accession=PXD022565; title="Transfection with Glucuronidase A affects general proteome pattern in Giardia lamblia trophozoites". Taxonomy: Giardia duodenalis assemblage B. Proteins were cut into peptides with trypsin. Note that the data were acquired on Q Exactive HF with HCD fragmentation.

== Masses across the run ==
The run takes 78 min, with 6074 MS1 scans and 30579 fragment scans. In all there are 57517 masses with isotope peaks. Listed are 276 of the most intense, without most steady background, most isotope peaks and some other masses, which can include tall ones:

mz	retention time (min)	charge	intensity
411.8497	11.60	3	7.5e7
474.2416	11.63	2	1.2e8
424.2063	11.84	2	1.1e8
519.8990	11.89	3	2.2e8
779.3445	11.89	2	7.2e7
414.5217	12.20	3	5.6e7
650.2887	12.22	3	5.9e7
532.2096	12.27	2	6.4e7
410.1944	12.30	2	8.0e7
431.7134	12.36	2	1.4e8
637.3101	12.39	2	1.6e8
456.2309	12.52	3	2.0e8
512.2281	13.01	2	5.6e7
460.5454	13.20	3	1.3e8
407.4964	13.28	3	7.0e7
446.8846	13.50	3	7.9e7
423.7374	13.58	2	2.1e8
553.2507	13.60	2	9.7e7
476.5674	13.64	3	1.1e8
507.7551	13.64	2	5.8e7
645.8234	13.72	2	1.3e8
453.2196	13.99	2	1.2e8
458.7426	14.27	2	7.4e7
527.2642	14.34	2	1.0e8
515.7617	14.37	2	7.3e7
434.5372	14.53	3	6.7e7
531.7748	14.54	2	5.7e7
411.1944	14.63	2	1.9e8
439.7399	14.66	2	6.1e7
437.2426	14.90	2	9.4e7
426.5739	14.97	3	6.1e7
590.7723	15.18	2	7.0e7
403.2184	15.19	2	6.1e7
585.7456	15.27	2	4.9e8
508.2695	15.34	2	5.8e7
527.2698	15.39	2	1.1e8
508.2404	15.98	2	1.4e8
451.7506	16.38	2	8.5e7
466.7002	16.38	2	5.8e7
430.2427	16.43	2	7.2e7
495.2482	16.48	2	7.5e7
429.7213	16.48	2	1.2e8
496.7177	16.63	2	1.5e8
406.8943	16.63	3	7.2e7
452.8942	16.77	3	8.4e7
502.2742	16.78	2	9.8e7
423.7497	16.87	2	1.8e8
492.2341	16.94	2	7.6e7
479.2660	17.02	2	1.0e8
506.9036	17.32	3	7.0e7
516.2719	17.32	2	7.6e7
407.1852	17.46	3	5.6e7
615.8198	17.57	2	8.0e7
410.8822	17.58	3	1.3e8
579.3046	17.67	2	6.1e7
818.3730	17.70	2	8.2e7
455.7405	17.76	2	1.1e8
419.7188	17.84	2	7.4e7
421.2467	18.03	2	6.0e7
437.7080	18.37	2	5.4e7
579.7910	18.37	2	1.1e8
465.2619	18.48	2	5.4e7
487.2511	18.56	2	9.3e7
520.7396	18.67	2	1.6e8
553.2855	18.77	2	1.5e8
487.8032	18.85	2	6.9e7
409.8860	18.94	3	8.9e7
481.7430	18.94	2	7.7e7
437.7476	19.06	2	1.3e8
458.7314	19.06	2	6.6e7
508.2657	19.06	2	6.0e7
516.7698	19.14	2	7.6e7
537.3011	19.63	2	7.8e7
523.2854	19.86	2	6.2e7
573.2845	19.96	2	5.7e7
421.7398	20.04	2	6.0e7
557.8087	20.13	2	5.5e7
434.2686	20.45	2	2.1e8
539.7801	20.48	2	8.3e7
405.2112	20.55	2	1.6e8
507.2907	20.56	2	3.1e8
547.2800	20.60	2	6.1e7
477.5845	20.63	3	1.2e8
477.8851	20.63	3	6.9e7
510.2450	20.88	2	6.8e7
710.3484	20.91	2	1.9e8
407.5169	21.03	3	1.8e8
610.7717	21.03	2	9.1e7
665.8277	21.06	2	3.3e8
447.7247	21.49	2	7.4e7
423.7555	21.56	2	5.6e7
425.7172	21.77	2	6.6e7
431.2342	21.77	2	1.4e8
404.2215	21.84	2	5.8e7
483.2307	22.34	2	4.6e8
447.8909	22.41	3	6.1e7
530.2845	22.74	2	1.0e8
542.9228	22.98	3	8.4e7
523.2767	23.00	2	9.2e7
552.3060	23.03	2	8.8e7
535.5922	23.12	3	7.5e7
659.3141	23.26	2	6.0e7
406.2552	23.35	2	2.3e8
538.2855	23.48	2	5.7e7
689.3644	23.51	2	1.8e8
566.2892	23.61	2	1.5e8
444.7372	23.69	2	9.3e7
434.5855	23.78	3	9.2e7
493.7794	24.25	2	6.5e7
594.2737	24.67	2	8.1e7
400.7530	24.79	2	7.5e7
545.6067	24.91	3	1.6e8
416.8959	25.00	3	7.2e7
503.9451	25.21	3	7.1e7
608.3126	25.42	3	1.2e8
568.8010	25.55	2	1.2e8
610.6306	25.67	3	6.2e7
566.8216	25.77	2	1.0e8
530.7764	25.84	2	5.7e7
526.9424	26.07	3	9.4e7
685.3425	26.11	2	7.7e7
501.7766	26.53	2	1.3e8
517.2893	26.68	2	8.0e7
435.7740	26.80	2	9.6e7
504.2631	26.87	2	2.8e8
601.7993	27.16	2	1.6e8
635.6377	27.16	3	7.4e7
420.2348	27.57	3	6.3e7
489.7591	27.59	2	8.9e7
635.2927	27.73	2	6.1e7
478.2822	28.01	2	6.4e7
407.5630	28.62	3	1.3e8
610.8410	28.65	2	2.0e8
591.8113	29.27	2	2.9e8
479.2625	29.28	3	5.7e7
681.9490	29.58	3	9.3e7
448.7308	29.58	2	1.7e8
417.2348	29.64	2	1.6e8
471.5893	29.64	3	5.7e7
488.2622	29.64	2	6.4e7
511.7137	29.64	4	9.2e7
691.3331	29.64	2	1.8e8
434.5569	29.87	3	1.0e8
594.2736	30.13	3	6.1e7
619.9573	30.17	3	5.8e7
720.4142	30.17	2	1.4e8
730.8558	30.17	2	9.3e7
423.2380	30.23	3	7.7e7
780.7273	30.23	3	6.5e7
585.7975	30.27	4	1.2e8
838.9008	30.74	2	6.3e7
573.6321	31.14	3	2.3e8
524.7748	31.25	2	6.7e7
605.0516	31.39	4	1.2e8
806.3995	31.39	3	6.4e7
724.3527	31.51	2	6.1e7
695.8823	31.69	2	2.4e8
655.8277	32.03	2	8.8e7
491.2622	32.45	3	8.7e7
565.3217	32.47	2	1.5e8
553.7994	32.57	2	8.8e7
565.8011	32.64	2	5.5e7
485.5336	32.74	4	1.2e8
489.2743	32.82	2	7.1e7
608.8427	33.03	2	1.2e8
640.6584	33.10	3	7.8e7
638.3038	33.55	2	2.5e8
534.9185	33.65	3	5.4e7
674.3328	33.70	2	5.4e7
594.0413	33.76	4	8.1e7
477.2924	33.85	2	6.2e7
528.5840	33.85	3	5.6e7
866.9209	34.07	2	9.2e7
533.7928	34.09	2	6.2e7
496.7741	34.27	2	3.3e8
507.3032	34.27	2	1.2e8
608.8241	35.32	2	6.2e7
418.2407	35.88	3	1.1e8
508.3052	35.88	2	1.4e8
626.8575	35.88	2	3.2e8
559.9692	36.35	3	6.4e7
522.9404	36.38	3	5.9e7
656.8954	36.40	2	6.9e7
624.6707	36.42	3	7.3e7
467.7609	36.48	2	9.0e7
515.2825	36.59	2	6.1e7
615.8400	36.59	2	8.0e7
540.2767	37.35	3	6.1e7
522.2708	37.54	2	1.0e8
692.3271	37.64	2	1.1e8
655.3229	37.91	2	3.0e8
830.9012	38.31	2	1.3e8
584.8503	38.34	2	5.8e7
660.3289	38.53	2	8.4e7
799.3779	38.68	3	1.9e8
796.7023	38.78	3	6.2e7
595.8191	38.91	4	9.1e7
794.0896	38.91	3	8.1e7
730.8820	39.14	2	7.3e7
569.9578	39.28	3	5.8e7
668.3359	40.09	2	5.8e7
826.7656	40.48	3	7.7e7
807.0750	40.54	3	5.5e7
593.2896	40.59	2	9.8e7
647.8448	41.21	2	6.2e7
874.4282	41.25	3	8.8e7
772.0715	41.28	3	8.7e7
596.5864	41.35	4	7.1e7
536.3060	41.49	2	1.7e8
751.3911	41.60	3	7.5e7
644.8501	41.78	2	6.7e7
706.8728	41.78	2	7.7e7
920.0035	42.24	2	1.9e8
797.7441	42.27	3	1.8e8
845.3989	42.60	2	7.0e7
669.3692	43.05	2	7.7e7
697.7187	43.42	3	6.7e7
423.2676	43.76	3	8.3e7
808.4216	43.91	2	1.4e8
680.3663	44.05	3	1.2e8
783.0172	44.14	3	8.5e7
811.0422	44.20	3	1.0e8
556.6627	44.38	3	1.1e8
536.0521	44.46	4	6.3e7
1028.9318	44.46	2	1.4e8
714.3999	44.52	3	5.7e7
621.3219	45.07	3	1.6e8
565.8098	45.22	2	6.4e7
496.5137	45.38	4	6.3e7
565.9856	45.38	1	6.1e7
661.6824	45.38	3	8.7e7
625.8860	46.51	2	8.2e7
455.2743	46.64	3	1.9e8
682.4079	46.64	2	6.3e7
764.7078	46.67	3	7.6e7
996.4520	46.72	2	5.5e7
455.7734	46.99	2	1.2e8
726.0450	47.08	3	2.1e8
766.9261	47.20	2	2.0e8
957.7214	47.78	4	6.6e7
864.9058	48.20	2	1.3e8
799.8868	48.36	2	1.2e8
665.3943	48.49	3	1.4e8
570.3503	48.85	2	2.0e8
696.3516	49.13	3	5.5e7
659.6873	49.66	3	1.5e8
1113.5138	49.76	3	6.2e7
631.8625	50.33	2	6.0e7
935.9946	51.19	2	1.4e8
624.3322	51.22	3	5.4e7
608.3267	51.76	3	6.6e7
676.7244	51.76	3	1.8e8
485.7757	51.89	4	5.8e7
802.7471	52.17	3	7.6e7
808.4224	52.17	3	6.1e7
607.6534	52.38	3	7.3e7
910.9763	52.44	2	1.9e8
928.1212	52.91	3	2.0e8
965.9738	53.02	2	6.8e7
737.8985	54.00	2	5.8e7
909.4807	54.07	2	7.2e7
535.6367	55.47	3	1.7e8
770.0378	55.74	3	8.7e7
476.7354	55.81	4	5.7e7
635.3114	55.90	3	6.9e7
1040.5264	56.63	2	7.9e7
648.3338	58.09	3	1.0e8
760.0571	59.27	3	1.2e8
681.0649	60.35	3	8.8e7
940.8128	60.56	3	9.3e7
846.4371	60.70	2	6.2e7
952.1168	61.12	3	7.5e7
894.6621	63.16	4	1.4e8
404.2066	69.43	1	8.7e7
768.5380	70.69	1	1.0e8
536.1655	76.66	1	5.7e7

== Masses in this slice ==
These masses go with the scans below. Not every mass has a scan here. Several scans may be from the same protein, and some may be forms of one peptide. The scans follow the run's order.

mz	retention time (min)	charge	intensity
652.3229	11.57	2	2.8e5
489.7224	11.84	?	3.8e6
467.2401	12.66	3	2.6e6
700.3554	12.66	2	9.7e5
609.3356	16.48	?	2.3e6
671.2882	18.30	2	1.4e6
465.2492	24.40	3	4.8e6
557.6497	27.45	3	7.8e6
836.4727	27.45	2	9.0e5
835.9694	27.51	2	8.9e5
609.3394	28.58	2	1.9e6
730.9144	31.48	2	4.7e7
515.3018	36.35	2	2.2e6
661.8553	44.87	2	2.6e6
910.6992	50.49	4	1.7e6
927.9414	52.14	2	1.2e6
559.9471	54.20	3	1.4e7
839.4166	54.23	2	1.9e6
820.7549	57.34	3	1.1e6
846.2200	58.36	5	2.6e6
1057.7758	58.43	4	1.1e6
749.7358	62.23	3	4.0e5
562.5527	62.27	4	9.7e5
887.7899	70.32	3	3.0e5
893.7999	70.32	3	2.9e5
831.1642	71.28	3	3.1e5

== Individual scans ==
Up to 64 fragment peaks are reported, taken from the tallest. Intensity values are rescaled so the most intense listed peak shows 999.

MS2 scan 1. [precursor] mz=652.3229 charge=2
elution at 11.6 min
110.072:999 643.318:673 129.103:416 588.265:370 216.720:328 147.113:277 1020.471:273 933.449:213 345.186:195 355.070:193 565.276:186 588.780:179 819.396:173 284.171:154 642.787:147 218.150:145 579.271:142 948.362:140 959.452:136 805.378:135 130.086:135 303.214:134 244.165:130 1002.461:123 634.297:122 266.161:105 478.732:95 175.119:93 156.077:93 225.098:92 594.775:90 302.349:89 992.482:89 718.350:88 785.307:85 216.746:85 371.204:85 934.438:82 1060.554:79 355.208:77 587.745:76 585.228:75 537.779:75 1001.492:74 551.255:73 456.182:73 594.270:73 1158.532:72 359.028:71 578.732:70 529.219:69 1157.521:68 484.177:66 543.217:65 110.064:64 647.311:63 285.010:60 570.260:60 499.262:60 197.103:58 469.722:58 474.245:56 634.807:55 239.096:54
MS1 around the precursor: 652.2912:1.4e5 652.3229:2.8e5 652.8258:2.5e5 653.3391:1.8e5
Best match: STRPYAEQSHK
Conf.: very high, 99%
Other possibilities: nothing close
Peak identities: 110.072 imm H | 129.103 y1-H2O | 130.086 y1-NH3 | 147.113 y1 | 197.103 int SH-CO | 225.098 int SH | 266.161 y2-H2O | 284.171 y2 | 345.186 b3 | 355.208 int TRP | 371.204 y3 | 499.262 y4 | 570.260 b10-H2O²⁺ | 579.271 b10²⁺ | 643.318 parent-H2O²⁺ | 805.378 b7 | 933.449 b8 | 959.452 y8 | 992.482 a9 | 1002.461 b9-H2O | 1020.471 b9 | 1157.521 b10 | 1158.532 b10 M+1

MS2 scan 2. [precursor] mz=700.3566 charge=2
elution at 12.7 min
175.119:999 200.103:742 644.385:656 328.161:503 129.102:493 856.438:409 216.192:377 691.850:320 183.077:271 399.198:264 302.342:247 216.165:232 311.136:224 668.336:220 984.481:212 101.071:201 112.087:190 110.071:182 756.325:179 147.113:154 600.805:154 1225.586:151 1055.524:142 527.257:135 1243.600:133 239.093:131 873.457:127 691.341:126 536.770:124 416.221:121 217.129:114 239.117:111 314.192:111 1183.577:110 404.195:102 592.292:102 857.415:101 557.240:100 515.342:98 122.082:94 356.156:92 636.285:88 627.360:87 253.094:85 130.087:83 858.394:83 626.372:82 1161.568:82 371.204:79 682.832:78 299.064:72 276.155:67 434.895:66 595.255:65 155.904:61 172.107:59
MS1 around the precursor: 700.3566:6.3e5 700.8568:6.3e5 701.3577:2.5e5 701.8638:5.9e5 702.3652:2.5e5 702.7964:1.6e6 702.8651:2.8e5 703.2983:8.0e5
Best match: AQQAQGGDEAIRR
Conf.: very high, 99%
Other possibilities: nothing close
Peak identities: 101.071 imm Q | 112.087 imm R-NH3 | 172.107 a2 | 175.119 y1 | 183.077 b2-NH3 | 200.103 b2 | 311.136 b3-NH3 | 314.192 y2-NH3 | 328.161 b3 | 371.204 y6-H2O²⁺ | 399.198 b4 | 515.342 y4 | 527.257 b5 | 592.292 y11-NH3²⁺ | 600.805 y11²⁺ | 626.372 y5-H2O | 627.360 y5-NH3 | 644.385 y5 | 756.325 b8 | 873.457 y8 | 984.481 y9-NH3 | 1055.524 y10-NH3 | 1183.577 y11-NH3 | 1225.586 b12

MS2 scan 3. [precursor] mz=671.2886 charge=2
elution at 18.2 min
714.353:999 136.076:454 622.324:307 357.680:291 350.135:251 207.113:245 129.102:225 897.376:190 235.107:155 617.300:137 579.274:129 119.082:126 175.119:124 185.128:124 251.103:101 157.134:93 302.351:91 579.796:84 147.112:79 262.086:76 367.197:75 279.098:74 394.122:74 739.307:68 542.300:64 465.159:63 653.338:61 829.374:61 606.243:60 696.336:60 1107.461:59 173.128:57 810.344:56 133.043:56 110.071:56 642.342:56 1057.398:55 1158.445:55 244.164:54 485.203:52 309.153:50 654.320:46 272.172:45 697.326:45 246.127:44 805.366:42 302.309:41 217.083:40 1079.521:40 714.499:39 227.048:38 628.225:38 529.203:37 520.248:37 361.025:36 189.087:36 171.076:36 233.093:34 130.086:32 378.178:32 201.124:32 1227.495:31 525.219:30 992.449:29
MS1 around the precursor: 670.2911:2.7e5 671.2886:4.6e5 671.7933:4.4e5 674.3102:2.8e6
Best match: YADYDPPGNSSR
Conf.: very high, 99%
Other possibilities: nothing close
Peak identities: 136.076 imm Y | 175.119 y1 | 207.113 a2 | 235.107 b2 | 251.103 int DY-CO | 279.098 int DY | 309.153 y6²⁺ | 350.135 b3 | 357.680 y7²⁺ | 394.122 int DYD | 465.159 int ADYD | 520.248 y5 | 617.300 y6 | 628.225 b5 | 696.336 y7-H2O | 697.326 y7-NH3 | 714.353 y7 | 829.374 y8 | 992.449 y9 | 1107.461 y10
Likely interfering peptide: IATC[Carbamidomethyl]SAC[Carbamidomethyl]PDGYK (2+, m/z 671.79): 147.112 y1 | 185.128 b2 | 367.197 y3 | 579.274 y5 | 739.307 y6 | 810.344 y7 | 897.376 y8

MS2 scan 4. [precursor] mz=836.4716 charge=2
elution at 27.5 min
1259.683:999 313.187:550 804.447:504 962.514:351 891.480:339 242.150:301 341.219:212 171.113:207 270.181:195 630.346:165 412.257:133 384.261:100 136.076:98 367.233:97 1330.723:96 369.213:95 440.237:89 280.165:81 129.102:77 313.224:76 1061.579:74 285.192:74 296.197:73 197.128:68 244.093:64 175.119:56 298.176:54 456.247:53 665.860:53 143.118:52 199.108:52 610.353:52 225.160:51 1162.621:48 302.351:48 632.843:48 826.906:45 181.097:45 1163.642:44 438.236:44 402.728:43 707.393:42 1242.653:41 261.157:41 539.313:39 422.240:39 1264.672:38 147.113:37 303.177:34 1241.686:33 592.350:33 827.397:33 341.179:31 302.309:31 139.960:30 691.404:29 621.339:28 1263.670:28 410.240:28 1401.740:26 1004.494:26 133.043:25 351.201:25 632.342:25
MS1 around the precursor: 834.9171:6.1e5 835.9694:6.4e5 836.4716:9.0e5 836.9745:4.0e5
Best match: VAVAAPTVASPPAVHQR with an M+1 precursor
Conf.: very high, 99%
Other possibilities: nothing close
Peak identities: 143.118 a2 | 171.113 b2 | 175.119 y1 | 181.097 int PT-H2O | 199.108 int PT | 242.150 int AVA | 270.181 b3 | 280.165 int PTV-H2O | 298.176 int PTV | 303.177 y2 | 313.187 int AVAA | 313.224 a4 | 341.179 int AAPT | 341.219 b4 | 369.213 int APTV | 384.261 a5 | 412.257 b5 | 440.237 y3 | 456.247 int PTVAS | 539.313 y4 | 592.350 b7-H2O | 610.353 b7 | 621.339 y12-H2O²⁺ | 630.346 y12²⁺ | 665.860 y13²⁺ | 691.404 b8-H2O | 707.393 y6 | 804.447 y7 | 891.480 y8 | 962.514 y9 | 1061.579 b12 | 1162.621 y11 | 1241.686 y12-H2O | 1242.653 y12-NH3 | 1259.683 y12 | 1330.723 y13 | 1401.740 y14

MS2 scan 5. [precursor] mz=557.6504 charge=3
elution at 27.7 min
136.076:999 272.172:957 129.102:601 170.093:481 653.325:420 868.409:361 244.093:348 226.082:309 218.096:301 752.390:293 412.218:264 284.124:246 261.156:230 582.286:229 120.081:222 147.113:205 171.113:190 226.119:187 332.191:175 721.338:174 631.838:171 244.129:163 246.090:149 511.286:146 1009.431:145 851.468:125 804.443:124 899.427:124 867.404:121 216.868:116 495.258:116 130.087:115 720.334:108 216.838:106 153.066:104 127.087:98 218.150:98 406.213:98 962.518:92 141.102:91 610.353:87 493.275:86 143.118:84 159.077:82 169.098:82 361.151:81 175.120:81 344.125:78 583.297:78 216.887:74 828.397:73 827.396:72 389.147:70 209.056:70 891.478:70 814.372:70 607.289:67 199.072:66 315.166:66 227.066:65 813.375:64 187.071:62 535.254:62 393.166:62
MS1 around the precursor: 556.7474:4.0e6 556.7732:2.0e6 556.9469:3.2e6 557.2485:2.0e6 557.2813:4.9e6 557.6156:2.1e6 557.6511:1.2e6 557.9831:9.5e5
Best match: VAVAAPTVASPPAVHQR
Conf.: high, 90%
Other possibilities: nothing close
Peak identities: 143.118 a2 | 171.113 b2 | 175.120 y1 | 610.353 b7 | 804.443 y7 | 891.478 y8 | 962.518 y9

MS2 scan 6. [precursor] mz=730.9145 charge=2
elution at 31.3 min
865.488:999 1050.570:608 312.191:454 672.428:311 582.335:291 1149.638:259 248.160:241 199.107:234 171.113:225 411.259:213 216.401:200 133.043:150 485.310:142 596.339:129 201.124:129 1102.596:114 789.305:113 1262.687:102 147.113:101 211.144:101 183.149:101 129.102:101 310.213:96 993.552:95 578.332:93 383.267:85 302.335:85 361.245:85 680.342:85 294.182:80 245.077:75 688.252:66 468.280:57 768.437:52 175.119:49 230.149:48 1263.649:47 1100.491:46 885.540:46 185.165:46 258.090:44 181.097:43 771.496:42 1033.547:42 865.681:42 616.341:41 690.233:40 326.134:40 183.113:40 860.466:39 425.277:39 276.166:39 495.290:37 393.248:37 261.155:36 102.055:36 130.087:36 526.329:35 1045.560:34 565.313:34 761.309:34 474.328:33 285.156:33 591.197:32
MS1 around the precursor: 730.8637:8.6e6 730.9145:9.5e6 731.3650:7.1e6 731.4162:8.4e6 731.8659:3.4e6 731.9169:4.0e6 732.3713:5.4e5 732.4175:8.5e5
Best match: unidentified
Several fragments fit a peptide of similar m/z: TPC[Carbamidomethyl]GC[Carbamidomethyl]NVPTLITK (2+, m/z 730.86): 147.113 y1 | 199.107 b2 | 248.160 y2 | 361.245 y3 | 474.328 y4 | 672.428 y6 | 690.233 b6 | 771.496 y7 | 789.305 b7 | 885.540 y8 | 1100.491 b10 | 1102.596 y10

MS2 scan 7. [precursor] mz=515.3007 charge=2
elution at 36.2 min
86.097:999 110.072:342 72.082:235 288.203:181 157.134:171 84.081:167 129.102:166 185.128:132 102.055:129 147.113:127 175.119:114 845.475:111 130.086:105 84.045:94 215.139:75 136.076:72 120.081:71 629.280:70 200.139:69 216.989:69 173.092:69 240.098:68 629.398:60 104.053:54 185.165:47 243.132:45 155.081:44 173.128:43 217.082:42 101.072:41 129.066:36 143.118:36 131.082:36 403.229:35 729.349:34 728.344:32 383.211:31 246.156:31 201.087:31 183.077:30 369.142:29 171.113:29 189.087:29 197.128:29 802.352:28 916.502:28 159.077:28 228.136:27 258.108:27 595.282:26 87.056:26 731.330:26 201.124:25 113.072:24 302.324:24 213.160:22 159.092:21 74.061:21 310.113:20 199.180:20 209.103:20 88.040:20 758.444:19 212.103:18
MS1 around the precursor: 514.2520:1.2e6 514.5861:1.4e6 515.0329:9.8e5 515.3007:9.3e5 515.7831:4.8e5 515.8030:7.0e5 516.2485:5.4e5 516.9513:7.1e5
Best match: LASEIIDLR
Conf.: very high, 99%
Other possibilities: nothing close
Peak identities: 84.045 imm E-H2O | 86.097 imm L/I | 88.040 imm D | 102.055 imm E | 157.134 a2 | 175.119 y1 | 185.128 b2 | 288.203 y2 | 403.229 y3 | 629.398 y5 | 758.444 y6 | 845.475 y7 | 916.502 y8

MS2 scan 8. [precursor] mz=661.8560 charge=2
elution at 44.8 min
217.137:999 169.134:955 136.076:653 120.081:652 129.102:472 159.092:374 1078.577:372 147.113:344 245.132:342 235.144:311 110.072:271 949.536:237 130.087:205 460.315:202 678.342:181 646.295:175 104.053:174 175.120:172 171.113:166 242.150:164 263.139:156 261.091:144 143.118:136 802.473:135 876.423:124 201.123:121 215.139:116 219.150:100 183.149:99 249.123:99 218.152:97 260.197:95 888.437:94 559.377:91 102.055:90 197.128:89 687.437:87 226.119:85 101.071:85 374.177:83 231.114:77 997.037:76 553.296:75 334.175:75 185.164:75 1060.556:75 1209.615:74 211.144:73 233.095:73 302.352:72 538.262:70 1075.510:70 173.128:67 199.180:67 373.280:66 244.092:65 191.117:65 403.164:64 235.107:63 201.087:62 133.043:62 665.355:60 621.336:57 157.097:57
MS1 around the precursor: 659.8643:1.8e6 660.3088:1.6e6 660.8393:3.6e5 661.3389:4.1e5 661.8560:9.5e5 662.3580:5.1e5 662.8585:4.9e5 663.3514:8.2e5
Best match: LMEFDQVSLIK
Conf.: high, 95%
Other possibilities: nothing close
From: Ankyrin repeat protein (QR46_1020, A0A132NY42)
Peak identities: 101.071 imm Q | 102.055 imm E | 104.053 imm M | 120.081 imm F | 129.102 y1-H2O | 130.087 y1-NH3 | 147.113 y1 | 217.137 a2 | 245.132 b2 | 260.197 y2 | 373.280 y3 | 374.177 b3 | 460.315 y4 | 559.377 y5 | 687.437 y6 | 802.473 y7 | 949.536 y8 | 1060.556 y9-H2O | 1078.577 y9 | 1209.615 y10

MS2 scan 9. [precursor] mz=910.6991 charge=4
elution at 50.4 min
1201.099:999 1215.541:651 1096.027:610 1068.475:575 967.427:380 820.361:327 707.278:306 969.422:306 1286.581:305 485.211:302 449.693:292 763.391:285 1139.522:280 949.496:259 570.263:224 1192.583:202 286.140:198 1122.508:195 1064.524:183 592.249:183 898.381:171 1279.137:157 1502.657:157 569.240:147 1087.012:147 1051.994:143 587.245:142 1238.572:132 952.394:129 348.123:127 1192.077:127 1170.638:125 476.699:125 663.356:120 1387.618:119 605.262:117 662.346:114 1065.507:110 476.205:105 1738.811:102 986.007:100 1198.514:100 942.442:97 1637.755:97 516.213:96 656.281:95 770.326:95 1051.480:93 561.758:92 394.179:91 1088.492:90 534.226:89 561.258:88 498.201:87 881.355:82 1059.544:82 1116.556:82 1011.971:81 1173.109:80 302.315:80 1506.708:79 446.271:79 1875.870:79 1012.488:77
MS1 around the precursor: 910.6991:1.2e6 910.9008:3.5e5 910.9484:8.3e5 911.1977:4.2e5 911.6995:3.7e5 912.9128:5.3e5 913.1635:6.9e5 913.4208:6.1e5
Best match: QHFDGAGGQALGVPLPAFHTMQSNLDSVTSESIAR with an M+1 precursor
Conf.: very high, 99%
Other possibilities: nothing close
Peak identities: 446.271 y4 | 449.693 b9²⁺ | 476.205 b10-H2O²⁺ | 476.699 b10-NH3²⁺ | 485.211 b10²⁺ | 561.258 b12-H2O²⁺ | 561.758 b12-NH3²⁺ | 570.263 b12²⁺ | 656.281 b6 | 662.346 y6 | 663.356 int PLPAFH | 763.391 y7 | 770.326 b8 | 881.355 b9-NH3 | 898.381 b9 | 949.496 y9 | 952.394 b10-NH3 | 969.422 b10 | 1011.971 y18²⁺ | 1064.524 y10 | 1087.012 y20-H2O²⁺ | 1096.027 y20²⁺ | 1122.508 b12-NH3 | 1139.522 b12 | 1192.077 y22-H2O²⁺ | 1192.583 y22-NH3²⁺ | 1201.099 y22²⁺ | 1238.572 b13 | 1279.137 y24²⁺ | 1637.755 y15 | 1738.811 y16 | 1875.870 y17

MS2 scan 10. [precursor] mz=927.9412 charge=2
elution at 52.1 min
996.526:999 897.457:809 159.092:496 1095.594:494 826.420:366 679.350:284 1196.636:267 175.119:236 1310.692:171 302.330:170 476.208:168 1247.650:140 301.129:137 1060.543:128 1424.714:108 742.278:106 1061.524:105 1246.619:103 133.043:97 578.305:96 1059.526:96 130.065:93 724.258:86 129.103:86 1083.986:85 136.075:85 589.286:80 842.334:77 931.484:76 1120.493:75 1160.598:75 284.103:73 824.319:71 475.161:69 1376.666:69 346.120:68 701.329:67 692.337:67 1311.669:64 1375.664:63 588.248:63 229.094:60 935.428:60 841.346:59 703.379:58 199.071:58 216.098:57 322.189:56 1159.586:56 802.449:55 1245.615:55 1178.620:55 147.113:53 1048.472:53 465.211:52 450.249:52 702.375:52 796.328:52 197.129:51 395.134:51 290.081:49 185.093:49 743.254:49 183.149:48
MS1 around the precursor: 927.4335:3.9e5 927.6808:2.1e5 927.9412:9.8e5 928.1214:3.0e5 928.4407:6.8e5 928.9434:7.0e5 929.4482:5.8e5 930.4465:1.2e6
Best match: EDWNNTVVAFTQQFR
Conf.: very high, 99%
Other possibilities: nothing close
Peak identities: 159.092 imm W | 175.119 y1 | 216.098 int NT | 229.094 int NN | 301.129 int WN | 322.189 y2 | 450.249 y3 | 578.305 y4 | 679.350 y5 | 742.278 b6-H2O | 743.254 b6-NH3 | 826.420 y6 | 841.346 b7-H2O | 842.334 b7-NH3 | 897.457 y7 | 996.526 y8 | 1095.594 y9 | 1178.620 y10-H2O | 1196.636 y10 | 1310.692 y11 | 1424.714 y12

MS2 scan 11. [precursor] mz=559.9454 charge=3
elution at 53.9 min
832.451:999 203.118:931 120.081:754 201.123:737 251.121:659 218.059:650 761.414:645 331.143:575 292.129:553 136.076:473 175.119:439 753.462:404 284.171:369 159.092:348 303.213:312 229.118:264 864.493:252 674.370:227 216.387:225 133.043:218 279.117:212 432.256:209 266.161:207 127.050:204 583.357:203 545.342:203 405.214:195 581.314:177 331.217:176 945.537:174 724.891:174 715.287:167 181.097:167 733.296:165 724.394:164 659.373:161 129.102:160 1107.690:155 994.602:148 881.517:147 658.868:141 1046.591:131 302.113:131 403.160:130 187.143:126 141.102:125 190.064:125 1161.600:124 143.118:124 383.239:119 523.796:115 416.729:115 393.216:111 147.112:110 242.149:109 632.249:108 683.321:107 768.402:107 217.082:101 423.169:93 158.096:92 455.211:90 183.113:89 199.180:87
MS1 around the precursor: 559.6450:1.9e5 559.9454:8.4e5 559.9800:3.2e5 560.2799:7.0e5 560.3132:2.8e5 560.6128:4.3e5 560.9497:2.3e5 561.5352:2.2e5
Best match: C[Carbamidomethyl]GLWDTIASELEKR
Conf.: very high, 99%
Other possibilities: nothing close
Peak identities: 133.043 a1 | 159.092 imm W | 175.119 y1 | 190.064 a2 | 218.059 b2 | 303.213 y2 | 331.143 b3 | 403.160 int WDT | 416.729 y7²⁺ | 432.256 y3 | 523.796 y9²⁺ | 545.342 y4 | 581.314 y10²⁺ | 632.249 b5 | 715.287 b6-H2O | 733.296 b6 | 761.414 y6 | 832.451 y7 | 945.537 y8 | 1046.591 y9 | 1161.600 y10

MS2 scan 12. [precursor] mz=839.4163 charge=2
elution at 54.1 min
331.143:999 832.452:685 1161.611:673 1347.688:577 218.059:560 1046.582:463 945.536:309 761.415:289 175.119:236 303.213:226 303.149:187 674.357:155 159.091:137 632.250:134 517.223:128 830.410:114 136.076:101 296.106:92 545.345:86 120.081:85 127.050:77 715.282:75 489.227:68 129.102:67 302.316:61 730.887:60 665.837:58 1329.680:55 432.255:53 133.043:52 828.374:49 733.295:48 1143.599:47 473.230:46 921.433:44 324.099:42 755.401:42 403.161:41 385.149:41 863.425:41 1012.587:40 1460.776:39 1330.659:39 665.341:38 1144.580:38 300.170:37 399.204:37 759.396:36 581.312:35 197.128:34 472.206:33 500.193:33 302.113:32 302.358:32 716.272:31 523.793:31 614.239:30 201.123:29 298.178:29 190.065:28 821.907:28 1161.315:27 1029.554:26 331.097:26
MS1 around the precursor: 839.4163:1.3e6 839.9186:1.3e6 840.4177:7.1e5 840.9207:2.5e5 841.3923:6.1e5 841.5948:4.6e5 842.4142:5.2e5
Same neutral mass as scan 11, in a different charge state and at about the same time. Shared peaks include scan 11's y4, y6, y7, y8, y9, y9²⁺, y10 and y10²⁺.
Best match: C[Carbamidomethyl]GLWDTIASELEKR
Conf.: very high, 99%
Other possibilities: nothing close
Peak identities: 133.043 a1 | 159.091 imm W | 175.119 y1 | 190.065 a2 | 218.059 b2 | 300.170 int LW | 302.113 int WD | 303.149 a3 | 303.213 y2 | 331.143 b3 | 385.149 int WDT-H2O | 403.161 int WDT | 432.255 y3 | 489.227 a4 | 517.223 b4 | 523.793 y9²⁺ | 545.345 y4 | 581.312 y10²⁺ | 614.239 b5-H2O | 632.250 b5 | 665.341 y11-H2O²⁺ | 665.837 y11-NH3²⁺ | 715.282 b6-H2O | 730.887 y12²⁺ | 733.295 b6 | 759.396 y13²⁺ | 761.415 y6 | 828.374 b7-H2O | 830.410 parent-H2O²⁺ | 832.452 y7 | 945.536 y8 | 1029.554 y9-NH3 | 1046.582 y9 | 1143.599 y10-H2O | 1144.580 y10-NH3 | 1161.611 y10 | 1329.680 y11-H2O | 1330.659 y11-NH3 | 1347.688 y11 | 1460.776 y12

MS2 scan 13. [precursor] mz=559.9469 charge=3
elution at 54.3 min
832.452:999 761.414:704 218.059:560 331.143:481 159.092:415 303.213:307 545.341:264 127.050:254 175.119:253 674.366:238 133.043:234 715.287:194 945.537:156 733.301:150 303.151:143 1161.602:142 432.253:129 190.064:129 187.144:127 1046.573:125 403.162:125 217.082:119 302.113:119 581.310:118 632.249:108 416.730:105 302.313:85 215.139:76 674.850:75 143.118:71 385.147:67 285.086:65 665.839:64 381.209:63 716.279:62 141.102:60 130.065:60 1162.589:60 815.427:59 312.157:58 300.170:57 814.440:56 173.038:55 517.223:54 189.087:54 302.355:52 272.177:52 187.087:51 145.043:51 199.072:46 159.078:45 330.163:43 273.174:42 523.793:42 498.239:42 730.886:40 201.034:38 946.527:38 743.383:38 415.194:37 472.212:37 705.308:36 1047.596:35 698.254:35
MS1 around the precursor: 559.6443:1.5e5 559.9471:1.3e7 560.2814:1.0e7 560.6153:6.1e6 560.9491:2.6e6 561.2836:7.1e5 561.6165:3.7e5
Same neutral mass as scan 12, in a different charge state and at about the same time. The peaks in common include scan 12's y6, y7, y8, y9, y9²⁺, y10, y10²⁺ and y12²⁺.
Best match: C[Carbamidomethyl]GLWDTIASELEKR
Conf.: very high, 99%
Other possibilities: nothing close
Peak identities: 133.043 a1 | 159.078 int AS | 159.092 imm W | 175.119 y1 | 187.144 int TI-CO | 189.087 int DT-CO | 190.064 a2 | 199.072 int DT-H2O | 215.139 int TI | 217.082 int DT | 218.059 b2 | 272.177 int LW-CO | 273.174 y4²⁺ | 300.170 int LW | 302.113 int WD | 303.151 a3 | 303.213 y2 | 312.157 int DTI-H2O | 330.163 int DTI | 331.143 b3 | 381.209 y6²⁺ | 403.162 int WDT | 415.194 int LWD | 416.730 y7²⁺ | 432.253 y3 | 517.223 b4 | 523.793 y9²⁺ | 545.341 y4 | 581.310 y10²⁺ | 632.249 b5 | 665.839 y11-NH3²⁺ | 715.287 b6-H2O | 730.886 y12²⁺ | 733.301 b6 | 761.414 y6 | 814.440 y7-H2O | 815.427 y7-NH3 | 832.452 y7 | 945.537 y8 | 1046.573 y9 | 1161.602 y10

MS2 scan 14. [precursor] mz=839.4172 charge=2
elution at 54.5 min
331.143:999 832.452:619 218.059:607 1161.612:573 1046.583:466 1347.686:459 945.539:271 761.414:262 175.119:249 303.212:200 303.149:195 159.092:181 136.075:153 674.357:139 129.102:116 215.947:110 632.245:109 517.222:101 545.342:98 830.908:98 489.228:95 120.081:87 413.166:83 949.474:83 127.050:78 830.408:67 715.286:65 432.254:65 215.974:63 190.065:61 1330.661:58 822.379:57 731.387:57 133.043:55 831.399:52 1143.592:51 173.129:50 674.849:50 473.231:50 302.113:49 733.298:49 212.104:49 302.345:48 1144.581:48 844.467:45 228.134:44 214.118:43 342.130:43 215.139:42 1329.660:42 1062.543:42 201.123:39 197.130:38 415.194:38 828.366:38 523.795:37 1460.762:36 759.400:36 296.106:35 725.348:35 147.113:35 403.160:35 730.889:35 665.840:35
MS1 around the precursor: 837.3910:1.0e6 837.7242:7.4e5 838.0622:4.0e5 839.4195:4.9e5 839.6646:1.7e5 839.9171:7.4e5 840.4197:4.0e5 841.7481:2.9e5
The same neutral mass as scan 13, in a different charge state and at about the same time. The peaks in common include that scan's y4, y6, y7, y8, y9, y9²⁺, y10 and y12²⁺.
Best match: C[Carbamidomethyl]GLWDTIASELEKR
Conf.: very high, 99%
Other possibilities: nothing close
Peak identities: 133.043 a1 | 159.092 imm W | 175.119 y1 | 190.065 a2 | 197.130 int TI-H2O | 215.139 int TI | 218.059 b2 | 302.113 int WD | 303.149 a3 | 303.212 y2 | 331.143 b3 | 403.160 int WDT | 415.194 int LWD | 432.254 y3 | 489.228 a4 | 517.222 b4 | 523.795 y9²⁺ | 545.342 y4 | 632.245 b5 | 665.840 y11-NH3²⁺ | 715.286 b6-H2O | 730.889 y12²⁺ | 731.387 y12²⁺ M+1 | 733.298 b6 | 759.400 y13²⁺ | 761.414 y6 | 828.366 b7-H2O | 830.408 parent-H2O²⁺ | 830.908 parent-NH3²⁺ | 832.452 y7 | 945.539 y8 | 1046.583 y9 | 1143.592 y10-H2O | 1144.581 y10-NH3 | 1161.612 y10 | 1330.661 y11-NH3 | 1347.686 y11 | 1460.762 y12

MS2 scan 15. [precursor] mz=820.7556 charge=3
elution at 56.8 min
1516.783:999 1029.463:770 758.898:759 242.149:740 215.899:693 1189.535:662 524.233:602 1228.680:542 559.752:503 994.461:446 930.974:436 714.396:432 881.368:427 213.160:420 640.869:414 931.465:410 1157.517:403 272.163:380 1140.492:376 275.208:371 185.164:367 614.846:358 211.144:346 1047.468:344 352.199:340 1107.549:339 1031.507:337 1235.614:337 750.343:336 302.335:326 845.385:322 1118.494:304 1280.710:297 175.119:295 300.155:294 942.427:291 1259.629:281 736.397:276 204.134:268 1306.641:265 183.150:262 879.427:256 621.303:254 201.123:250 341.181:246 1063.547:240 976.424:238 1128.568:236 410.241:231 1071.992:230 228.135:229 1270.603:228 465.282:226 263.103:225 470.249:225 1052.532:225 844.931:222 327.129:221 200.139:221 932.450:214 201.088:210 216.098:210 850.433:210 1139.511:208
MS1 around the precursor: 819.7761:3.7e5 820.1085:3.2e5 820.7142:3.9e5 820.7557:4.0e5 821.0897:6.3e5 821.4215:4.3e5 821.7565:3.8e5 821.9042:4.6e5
Best match: SAIQSLGDTAPLAQLLMEAC[Carbamidomethyl]DKK
Conf.: very high, 99%
Other possibilities: nothing close
Peak identities: 272.163 b3 | 275.208 y2 | 410.241 int PLAQ | 621.303 y5 | 750.343 y6 | 758.898 y13²⁺ | 844.931 y15²⁺ | 881.368 y7 | 930.974 y17²⁺ | 994.461 y8 | 1107.549 y9 | 1235.614 y10 | 1306.641 y11 | 1516.783 y13

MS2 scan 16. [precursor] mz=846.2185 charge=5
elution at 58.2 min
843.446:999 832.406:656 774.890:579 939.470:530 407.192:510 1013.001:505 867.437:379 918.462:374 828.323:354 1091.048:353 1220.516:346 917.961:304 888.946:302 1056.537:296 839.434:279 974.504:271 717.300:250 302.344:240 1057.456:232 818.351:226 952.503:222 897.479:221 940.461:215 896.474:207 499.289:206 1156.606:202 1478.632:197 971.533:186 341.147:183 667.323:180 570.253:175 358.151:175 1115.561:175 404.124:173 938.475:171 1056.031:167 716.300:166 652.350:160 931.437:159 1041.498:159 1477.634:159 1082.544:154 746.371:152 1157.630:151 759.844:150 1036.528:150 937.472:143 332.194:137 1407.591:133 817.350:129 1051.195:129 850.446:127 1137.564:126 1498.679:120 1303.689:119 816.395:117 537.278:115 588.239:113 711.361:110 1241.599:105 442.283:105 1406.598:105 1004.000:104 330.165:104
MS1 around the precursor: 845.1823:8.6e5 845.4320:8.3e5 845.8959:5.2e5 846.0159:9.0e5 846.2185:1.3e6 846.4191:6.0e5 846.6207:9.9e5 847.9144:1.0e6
Best match: LAGKEPDQLYC[Carbamidomethyl]QDLLDSVGVFTLDGGMFGQKPGTYHLR with an M+1 precursor
Conf.: very high, 98%
Other possibilities: nothing close
Peak identities: 330.165 int TLD | 341.147 int PDQ | 404.124 int C[Carbamidomethyl]QD | 499.289 b5 | 652.350 y11²⁺ | 711.361 b7 | 746.371 y13²⁺ | 759.844 b13²⁺ | 774.890 y14²⁺ | 816.395 b14²⁺ | 832.406 y15²⁺ | 839.434 b8 | 843.446 y7 | 888.946 y16²⁺ | 939.470 y17²⁺ | 952.503 b9 | 971.533 y8 | 1004.000 y18-H2O²⁺ | 1013.001 y18²⁺ | 1082.544 y20-NH3²⁺ | 1091.048 y20²⁺ | 1115.561 b10 | 1156.606 y10 | 1241.599 y23²⁺ | 1303.689 y11

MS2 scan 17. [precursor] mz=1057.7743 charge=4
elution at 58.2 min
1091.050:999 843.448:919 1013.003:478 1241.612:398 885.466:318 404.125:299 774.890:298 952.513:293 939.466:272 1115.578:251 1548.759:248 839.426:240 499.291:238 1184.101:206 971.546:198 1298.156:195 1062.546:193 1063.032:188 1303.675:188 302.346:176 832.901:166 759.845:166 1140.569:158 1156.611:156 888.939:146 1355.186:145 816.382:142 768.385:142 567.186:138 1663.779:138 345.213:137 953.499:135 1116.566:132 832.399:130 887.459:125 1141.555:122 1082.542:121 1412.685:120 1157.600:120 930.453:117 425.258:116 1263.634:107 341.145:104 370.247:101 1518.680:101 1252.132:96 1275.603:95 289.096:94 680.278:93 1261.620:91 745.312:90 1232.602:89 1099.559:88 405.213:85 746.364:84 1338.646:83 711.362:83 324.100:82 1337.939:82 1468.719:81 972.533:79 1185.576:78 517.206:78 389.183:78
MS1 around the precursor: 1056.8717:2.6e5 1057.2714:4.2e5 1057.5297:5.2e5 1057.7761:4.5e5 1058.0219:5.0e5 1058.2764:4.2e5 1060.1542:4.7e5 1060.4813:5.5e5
Best match: LAGKEPDQLYC[Carbamidomethyl]QDLLDSVGVFTLDGGMFGQKPGTYHLR with an M+2 precursor
Conf.: very high, 99%
Other possibilities: nothing close
Peak identities: 289.096 int C[Carbamidomethyl]Q | 324.100 int YC[Carbamidomethyl] | 341.145 int PDQ | 370.247 b4 | 404.125 int C[Carbamidomethyl]QD | 405.213 int QLY | 425.258 y3 | 499.291 b5 | 517.206 int C[Carbamidomethyl]QDL | 567.186 int YC[Carbamidomethyl]QD | 711.362 b7 | 759.845 b13²⁺ | 774.890 y14²⁺ | 816.382 b14²⁺ | 832.399 y15²⁺ | 832.901 y15²⁺ M+1 | 839.426 b8 | 843.448 y7 | 888.939 y16²⁺ | 930.453 b16²⁺ | 939.466 y17²⁺ | 952.513 b9 | 971.546 y8 | 1013.003 y18²⁺ | 1062.546 y19²⁺ | 1082.542 y20-NH3²⁺ | 1091.050 y20²⁺ | 1115.578 b10 | 1140.569 y21²⁺ | 1156.611 y10 | 1184.101 y22²⁺ | 1232.602 y23-H2O²⁺ | 1241.612 y23²⁺ | 1275.603 b11 | 1298.156 y24²⁺ | 1303.675 y11 | 1518.680 b13 | 1548.759 y14 | 1663.779 y15

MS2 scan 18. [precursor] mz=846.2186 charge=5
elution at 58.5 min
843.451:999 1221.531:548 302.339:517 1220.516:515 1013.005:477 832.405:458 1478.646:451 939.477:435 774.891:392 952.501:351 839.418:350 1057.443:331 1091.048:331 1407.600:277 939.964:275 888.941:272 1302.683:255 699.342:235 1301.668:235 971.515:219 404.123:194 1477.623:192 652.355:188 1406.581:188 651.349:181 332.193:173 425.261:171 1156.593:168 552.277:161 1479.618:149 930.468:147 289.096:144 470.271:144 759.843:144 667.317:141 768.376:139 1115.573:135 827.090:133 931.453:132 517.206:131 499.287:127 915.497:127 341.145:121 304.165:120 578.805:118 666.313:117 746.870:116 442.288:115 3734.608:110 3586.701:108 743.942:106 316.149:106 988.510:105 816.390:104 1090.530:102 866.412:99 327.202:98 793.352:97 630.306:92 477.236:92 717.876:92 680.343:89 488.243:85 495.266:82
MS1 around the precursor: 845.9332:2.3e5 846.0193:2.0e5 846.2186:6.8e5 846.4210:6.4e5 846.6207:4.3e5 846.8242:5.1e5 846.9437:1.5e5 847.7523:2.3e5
Best match: LAGKEPDQLYC[Carbamidomethyl]QDLLDSVGVFTLDGGMFGQKPGTYHLR with an M+1 precursor
Conf.: high, 90%
Other possibilities: nothing close
Peak identities: 304.165 int GVF | 316.149 int LDS | 341.145 int PDQ | 404.123 int C[Carbamidomethyl]QD | 425.261 y3 | 477.236 int FTLD | 499.287 b5 | 517.206 int C[Carbamidomethyl]QDL | 578.805 y10²⁺ | 652.355 y11²⁺ | 717.876 y12²⁺ | 759.843 b13²⁺ | 774.891 y14²⁺ | 816.390 b14²⁺ | 832.405 y15²⁺ | 839.418 b8 | 843.451 y7 | 888.941 y16²⁺ | 930.468 y17-H2O²⁺ | 939.477 y17²⁺ | 952.501 b9 | 1013.005 y18²⁺ | 1091.048 y20²⁺ | 1115.573 b10

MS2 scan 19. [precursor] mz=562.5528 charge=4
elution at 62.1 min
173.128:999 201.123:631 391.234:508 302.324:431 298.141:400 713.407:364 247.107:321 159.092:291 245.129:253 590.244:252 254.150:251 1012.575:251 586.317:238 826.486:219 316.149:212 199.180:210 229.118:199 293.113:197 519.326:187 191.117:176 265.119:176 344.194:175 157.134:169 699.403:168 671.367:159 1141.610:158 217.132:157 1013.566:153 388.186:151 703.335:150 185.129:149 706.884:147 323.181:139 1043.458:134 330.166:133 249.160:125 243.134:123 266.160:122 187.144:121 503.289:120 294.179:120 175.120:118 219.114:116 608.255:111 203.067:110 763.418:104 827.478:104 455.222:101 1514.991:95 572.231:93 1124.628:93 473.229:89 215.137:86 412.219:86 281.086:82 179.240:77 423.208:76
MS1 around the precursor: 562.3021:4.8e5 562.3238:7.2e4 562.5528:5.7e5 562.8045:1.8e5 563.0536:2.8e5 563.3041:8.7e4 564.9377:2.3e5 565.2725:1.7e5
Best match: EYIDSILASIEWLGHKPFK with an M+1 precursor
Conf.: very high, 99%
Other possibilities: nothing close
Peak identities: 159.092 imm W | 265.119 a2 | 293.113 b2 | 294.179 y2 | 298.141 int IDS-H2O | 316.149 int IDS | 323.181 int GHK | 330.166 int SIE | 388.186 b3-H2O | 391.234 y3 | 519.326 y4 | 590.244 b5-H2O | 608.255 b5 | 671.367 y11²⁺ | 703.335 b6-H2O | 706.884 y12²⁺ | 713.407 y6 | 763.418 y13²⁺ | 826.486 y7 | 1012.575 y8 | 1141.610 y9

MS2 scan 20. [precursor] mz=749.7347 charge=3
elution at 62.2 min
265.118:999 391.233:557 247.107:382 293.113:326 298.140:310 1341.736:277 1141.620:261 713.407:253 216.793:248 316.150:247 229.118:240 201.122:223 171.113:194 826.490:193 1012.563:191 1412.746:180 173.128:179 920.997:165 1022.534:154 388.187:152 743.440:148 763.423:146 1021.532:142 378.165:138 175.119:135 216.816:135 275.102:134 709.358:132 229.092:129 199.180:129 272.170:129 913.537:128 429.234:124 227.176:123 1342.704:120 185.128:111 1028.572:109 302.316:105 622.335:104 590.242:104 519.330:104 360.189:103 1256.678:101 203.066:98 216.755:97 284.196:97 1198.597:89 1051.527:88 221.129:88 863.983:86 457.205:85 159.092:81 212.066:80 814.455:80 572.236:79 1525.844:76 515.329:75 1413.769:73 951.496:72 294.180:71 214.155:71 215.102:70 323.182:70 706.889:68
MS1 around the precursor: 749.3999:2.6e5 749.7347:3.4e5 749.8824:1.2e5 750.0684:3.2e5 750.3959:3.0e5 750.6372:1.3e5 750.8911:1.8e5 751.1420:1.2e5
Best match: EYIDSILASIEWLGHKPFK with an M+1 precursor
Conf.: very high, 99%
Other possibilities: nothing close
Peak identities: 159.092 imm W | 171.113 int LG | 173.128 int SI-CO | 185.128 int LA | 199.180 int IL-CO | 201.122 int SI | 203.066 int DS | 227.176 int IL | 229.118 int ID | 265.118 a2 | 275.102 b2-H2O | 293.113 b2 | 294.180 y2 | 298.140 int IDS-H2O | 316.150 int IDS | 323.182 int GHK | 388.187 b3-H2O | 391.233 y3 | 429.234 int IDSI | 519.330 y4 | 590.242 b5-H2O | 706.889 y12²⁺ | 713.407 y6 | 763.423 y13²⁺ | 826.490 y7 | 920.997 y16²⁺ | 1012.563 y8 | 1141.620 y9 | 1341.736 y11 | 1412.746 y12 | 1525.844 y13

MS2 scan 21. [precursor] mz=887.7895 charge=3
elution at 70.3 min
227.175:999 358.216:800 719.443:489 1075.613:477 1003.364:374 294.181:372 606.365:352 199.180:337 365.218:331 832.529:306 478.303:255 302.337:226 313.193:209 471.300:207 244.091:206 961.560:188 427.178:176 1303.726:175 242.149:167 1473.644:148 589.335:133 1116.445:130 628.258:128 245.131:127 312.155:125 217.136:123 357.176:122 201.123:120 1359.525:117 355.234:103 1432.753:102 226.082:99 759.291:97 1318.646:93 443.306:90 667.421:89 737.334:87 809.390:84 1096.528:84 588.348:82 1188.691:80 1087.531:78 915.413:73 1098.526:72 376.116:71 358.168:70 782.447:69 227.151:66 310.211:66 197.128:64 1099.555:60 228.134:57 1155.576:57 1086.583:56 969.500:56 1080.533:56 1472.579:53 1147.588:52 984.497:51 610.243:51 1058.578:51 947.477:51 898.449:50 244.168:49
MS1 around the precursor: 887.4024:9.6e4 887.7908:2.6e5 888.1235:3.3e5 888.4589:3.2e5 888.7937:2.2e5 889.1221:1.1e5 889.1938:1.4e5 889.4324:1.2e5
Best match: ILMLPVDDSNMEDINELIQLAFK
Conf.: very high, 99%
Other possibilities: nothing close
Peak identities: 197.128 int PV | 199.180 a2 | 217.136 int LM-CO | 226.082 int NE-H2O | 227.175 b2 | 228.134 int IN | 242.149 int IQ | 244.091 int NE | 245.131 int LM | 294.181 y2 | 310.211 int LPV | 312.155 int PVD | 355.234 int LIQ | 357.176 int INE | 358.216 b3 | 365.218 y3 | 376.116 int MED | 427.178 int PVDD | 443.306 a4 | 471.300 b4 | 478.303 y4 | 589.335 y5-NH3 | 606.365 y5 | 628.258 int PVDDSN | 667.421 b6 | 719.443 y6 | 782.447 b7 | 832.529 y7 | 984.497 b9 | 1058.578 y9-NH3 | 1075.613 y9 | 1080.533 b10-H2O | 1188.691 y10 | 1303.726 y11

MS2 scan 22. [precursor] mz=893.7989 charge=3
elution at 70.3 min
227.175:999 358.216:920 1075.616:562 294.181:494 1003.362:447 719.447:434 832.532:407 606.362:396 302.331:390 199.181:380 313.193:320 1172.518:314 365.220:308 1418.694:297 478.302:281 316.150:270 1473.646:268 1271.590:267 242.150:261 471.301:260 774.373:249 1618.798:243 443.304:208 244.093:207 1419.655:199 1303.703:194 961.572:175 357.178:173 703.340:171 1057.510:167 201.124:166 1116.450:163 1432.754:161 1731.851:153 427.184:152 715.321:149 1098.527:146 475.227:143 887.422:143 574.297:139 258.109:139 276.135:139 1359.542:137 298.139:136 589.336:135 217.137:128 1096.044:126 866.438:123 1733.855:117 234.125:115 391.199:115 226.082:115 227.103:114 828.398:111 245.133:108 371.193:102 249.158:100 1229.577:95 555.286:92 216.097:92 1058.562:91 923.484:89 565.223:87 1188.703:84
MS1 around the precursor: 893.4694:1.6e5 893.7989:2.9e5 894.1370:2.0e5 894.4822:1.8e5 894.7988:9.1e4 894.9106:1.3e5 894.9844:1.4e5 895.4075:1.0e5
Best match: ILMLPVDDSNM[Oxidation]EDINELIQLAFK with an M+2 precursor
Conf.: high, 85%
Other possibilities: nothing close
Peak identities: 199.181 a2 | 216.097 int NE-CO | 217.137 int LM-CO | 226.082 int NE-H2O | 227.175 b2 | 242.150 int IQ | 244.093 int NE | 245.133 int LM | 294.181 y2 | 357.178 int INE | 358.216 b3 | 365.220 y3 | 427.184 int PVDD | 443.304 a4 | 471.301 b4 | 478.302 y4 | 589.336 y5-NH3 | 606.362 y5 | 719.447 y6 | 832.532 y7 | 961.572 y8 | 1075.616 y9 | 1188.703 y10 | 1432.754 y12

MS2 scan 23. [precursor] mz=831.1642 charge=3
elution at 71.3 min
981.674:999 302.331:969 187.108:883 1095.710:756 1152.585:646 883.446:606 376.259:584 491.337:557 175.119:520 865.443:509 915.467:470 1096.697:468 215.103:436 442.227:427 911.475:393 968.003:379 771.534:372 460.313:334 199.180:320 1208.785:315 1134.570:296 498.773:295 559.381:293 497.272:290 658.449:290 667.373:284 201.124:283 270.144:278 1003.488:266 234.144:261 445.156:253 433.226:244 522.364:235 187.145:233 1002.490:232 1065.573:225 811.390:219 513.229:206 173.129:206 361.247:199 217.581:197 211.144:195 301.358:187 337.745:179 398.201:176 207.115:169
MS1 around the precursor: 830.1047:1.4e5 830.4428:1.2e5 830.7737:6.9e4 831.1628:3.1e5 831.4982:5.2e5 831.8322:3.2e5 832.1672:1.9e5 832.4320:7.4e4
Best match: VPSNVGIESLSSILNPLLVVILSK
Conf.: very high, 99%
Other possibilities: nothing close
Peak identities: 173.129 int SL-CO | 201.124 int SL | 211.144 int PL | 234.144 y2 | 398.201 b4 | 460.313 y4 | 491.337 y9²⁺ | 497.272 b5 | 522.364 int PLLVV | 559.381 y5 | 658.449 y6 | 667.373 b7 | 771.534 y7 | 865.443 b9-H2O | 883.446 b9 | 981.674 y9 | 1065.573 b11-H2O | 1095.710 y10 | 1152.585 b12-H2O | 1208.785 y11

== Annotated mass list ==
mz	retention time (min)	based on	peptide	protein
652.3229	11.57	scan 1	STRPYAEQSHK	-
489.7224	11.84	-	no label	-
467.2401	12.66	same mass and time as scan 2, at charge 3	AQQAQGGDEAIRR	-
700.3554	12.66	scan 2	AQQAQGGDEAIRR	-
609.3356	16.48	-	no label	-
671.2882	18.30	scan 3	YADYDPPGNSSR	-
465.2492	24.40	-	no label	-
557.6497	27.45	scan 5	VAVAAPTVASPPAVHQR	-
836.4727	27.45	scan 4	VAVAAPTVASPPAVHQR with an M+1 precursor	-
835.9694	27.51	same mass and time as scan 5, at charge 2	VAVAAPTVASPPAVHQR	-
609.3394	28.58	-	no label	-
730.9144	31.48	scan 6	no label	-
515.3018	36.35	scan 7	LASEIIDLR	-
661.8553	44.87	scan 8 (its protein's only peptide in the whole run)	LMEFDQVSLIK	Ankyrin repeat protein (A0A132NY42) (rests on one peptide)
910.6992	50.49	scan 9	QHFDGAGGQALGVPLPAFHTMQSNLDSVTSESIAR with an M+1 precursor	-
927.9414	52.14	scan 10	EDWNNTVVAFTQQFR	-
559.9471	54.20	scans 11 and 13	C[Carbamidomethyl]GLWDTIASELEKR	-
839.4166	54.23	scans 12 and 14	C[Carbamidomethyl]GLWDTIASELEKR	-
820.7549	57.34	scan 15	SAIQSLGDTAPLAQLLMEAC[Carbamidomethyl]DKK	-
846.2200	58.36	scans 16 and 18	LAGKEPDQLYC[Carbamidomethyl]QDLLDSVGVFTLDGGMFGQKPGTYHLR with an M+1 precursor	-
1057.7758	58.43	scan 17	LAGKEPDQLYC[Carbamidomethyl]QDLLDSVGVFTLDGGMFGQKPGTYHLR with an M+2 precursor	-
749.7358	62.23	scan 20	EYIDSILASIEWLGHKPFK with an M+1 precursor	-
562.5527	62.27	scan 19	EYIDSILASIEWLGHKPFK with an M+1 precursor	-
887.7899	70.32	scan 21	ILMLPVDDSNMEDINELIQLAFK	-
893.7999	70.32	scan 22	ILMLPVDDSNM[Oxidation]EDINELIQLAFK with an M+2 precursor	-
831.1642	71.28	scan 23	VPSNVGIESLSSILNPLLVVILSK	-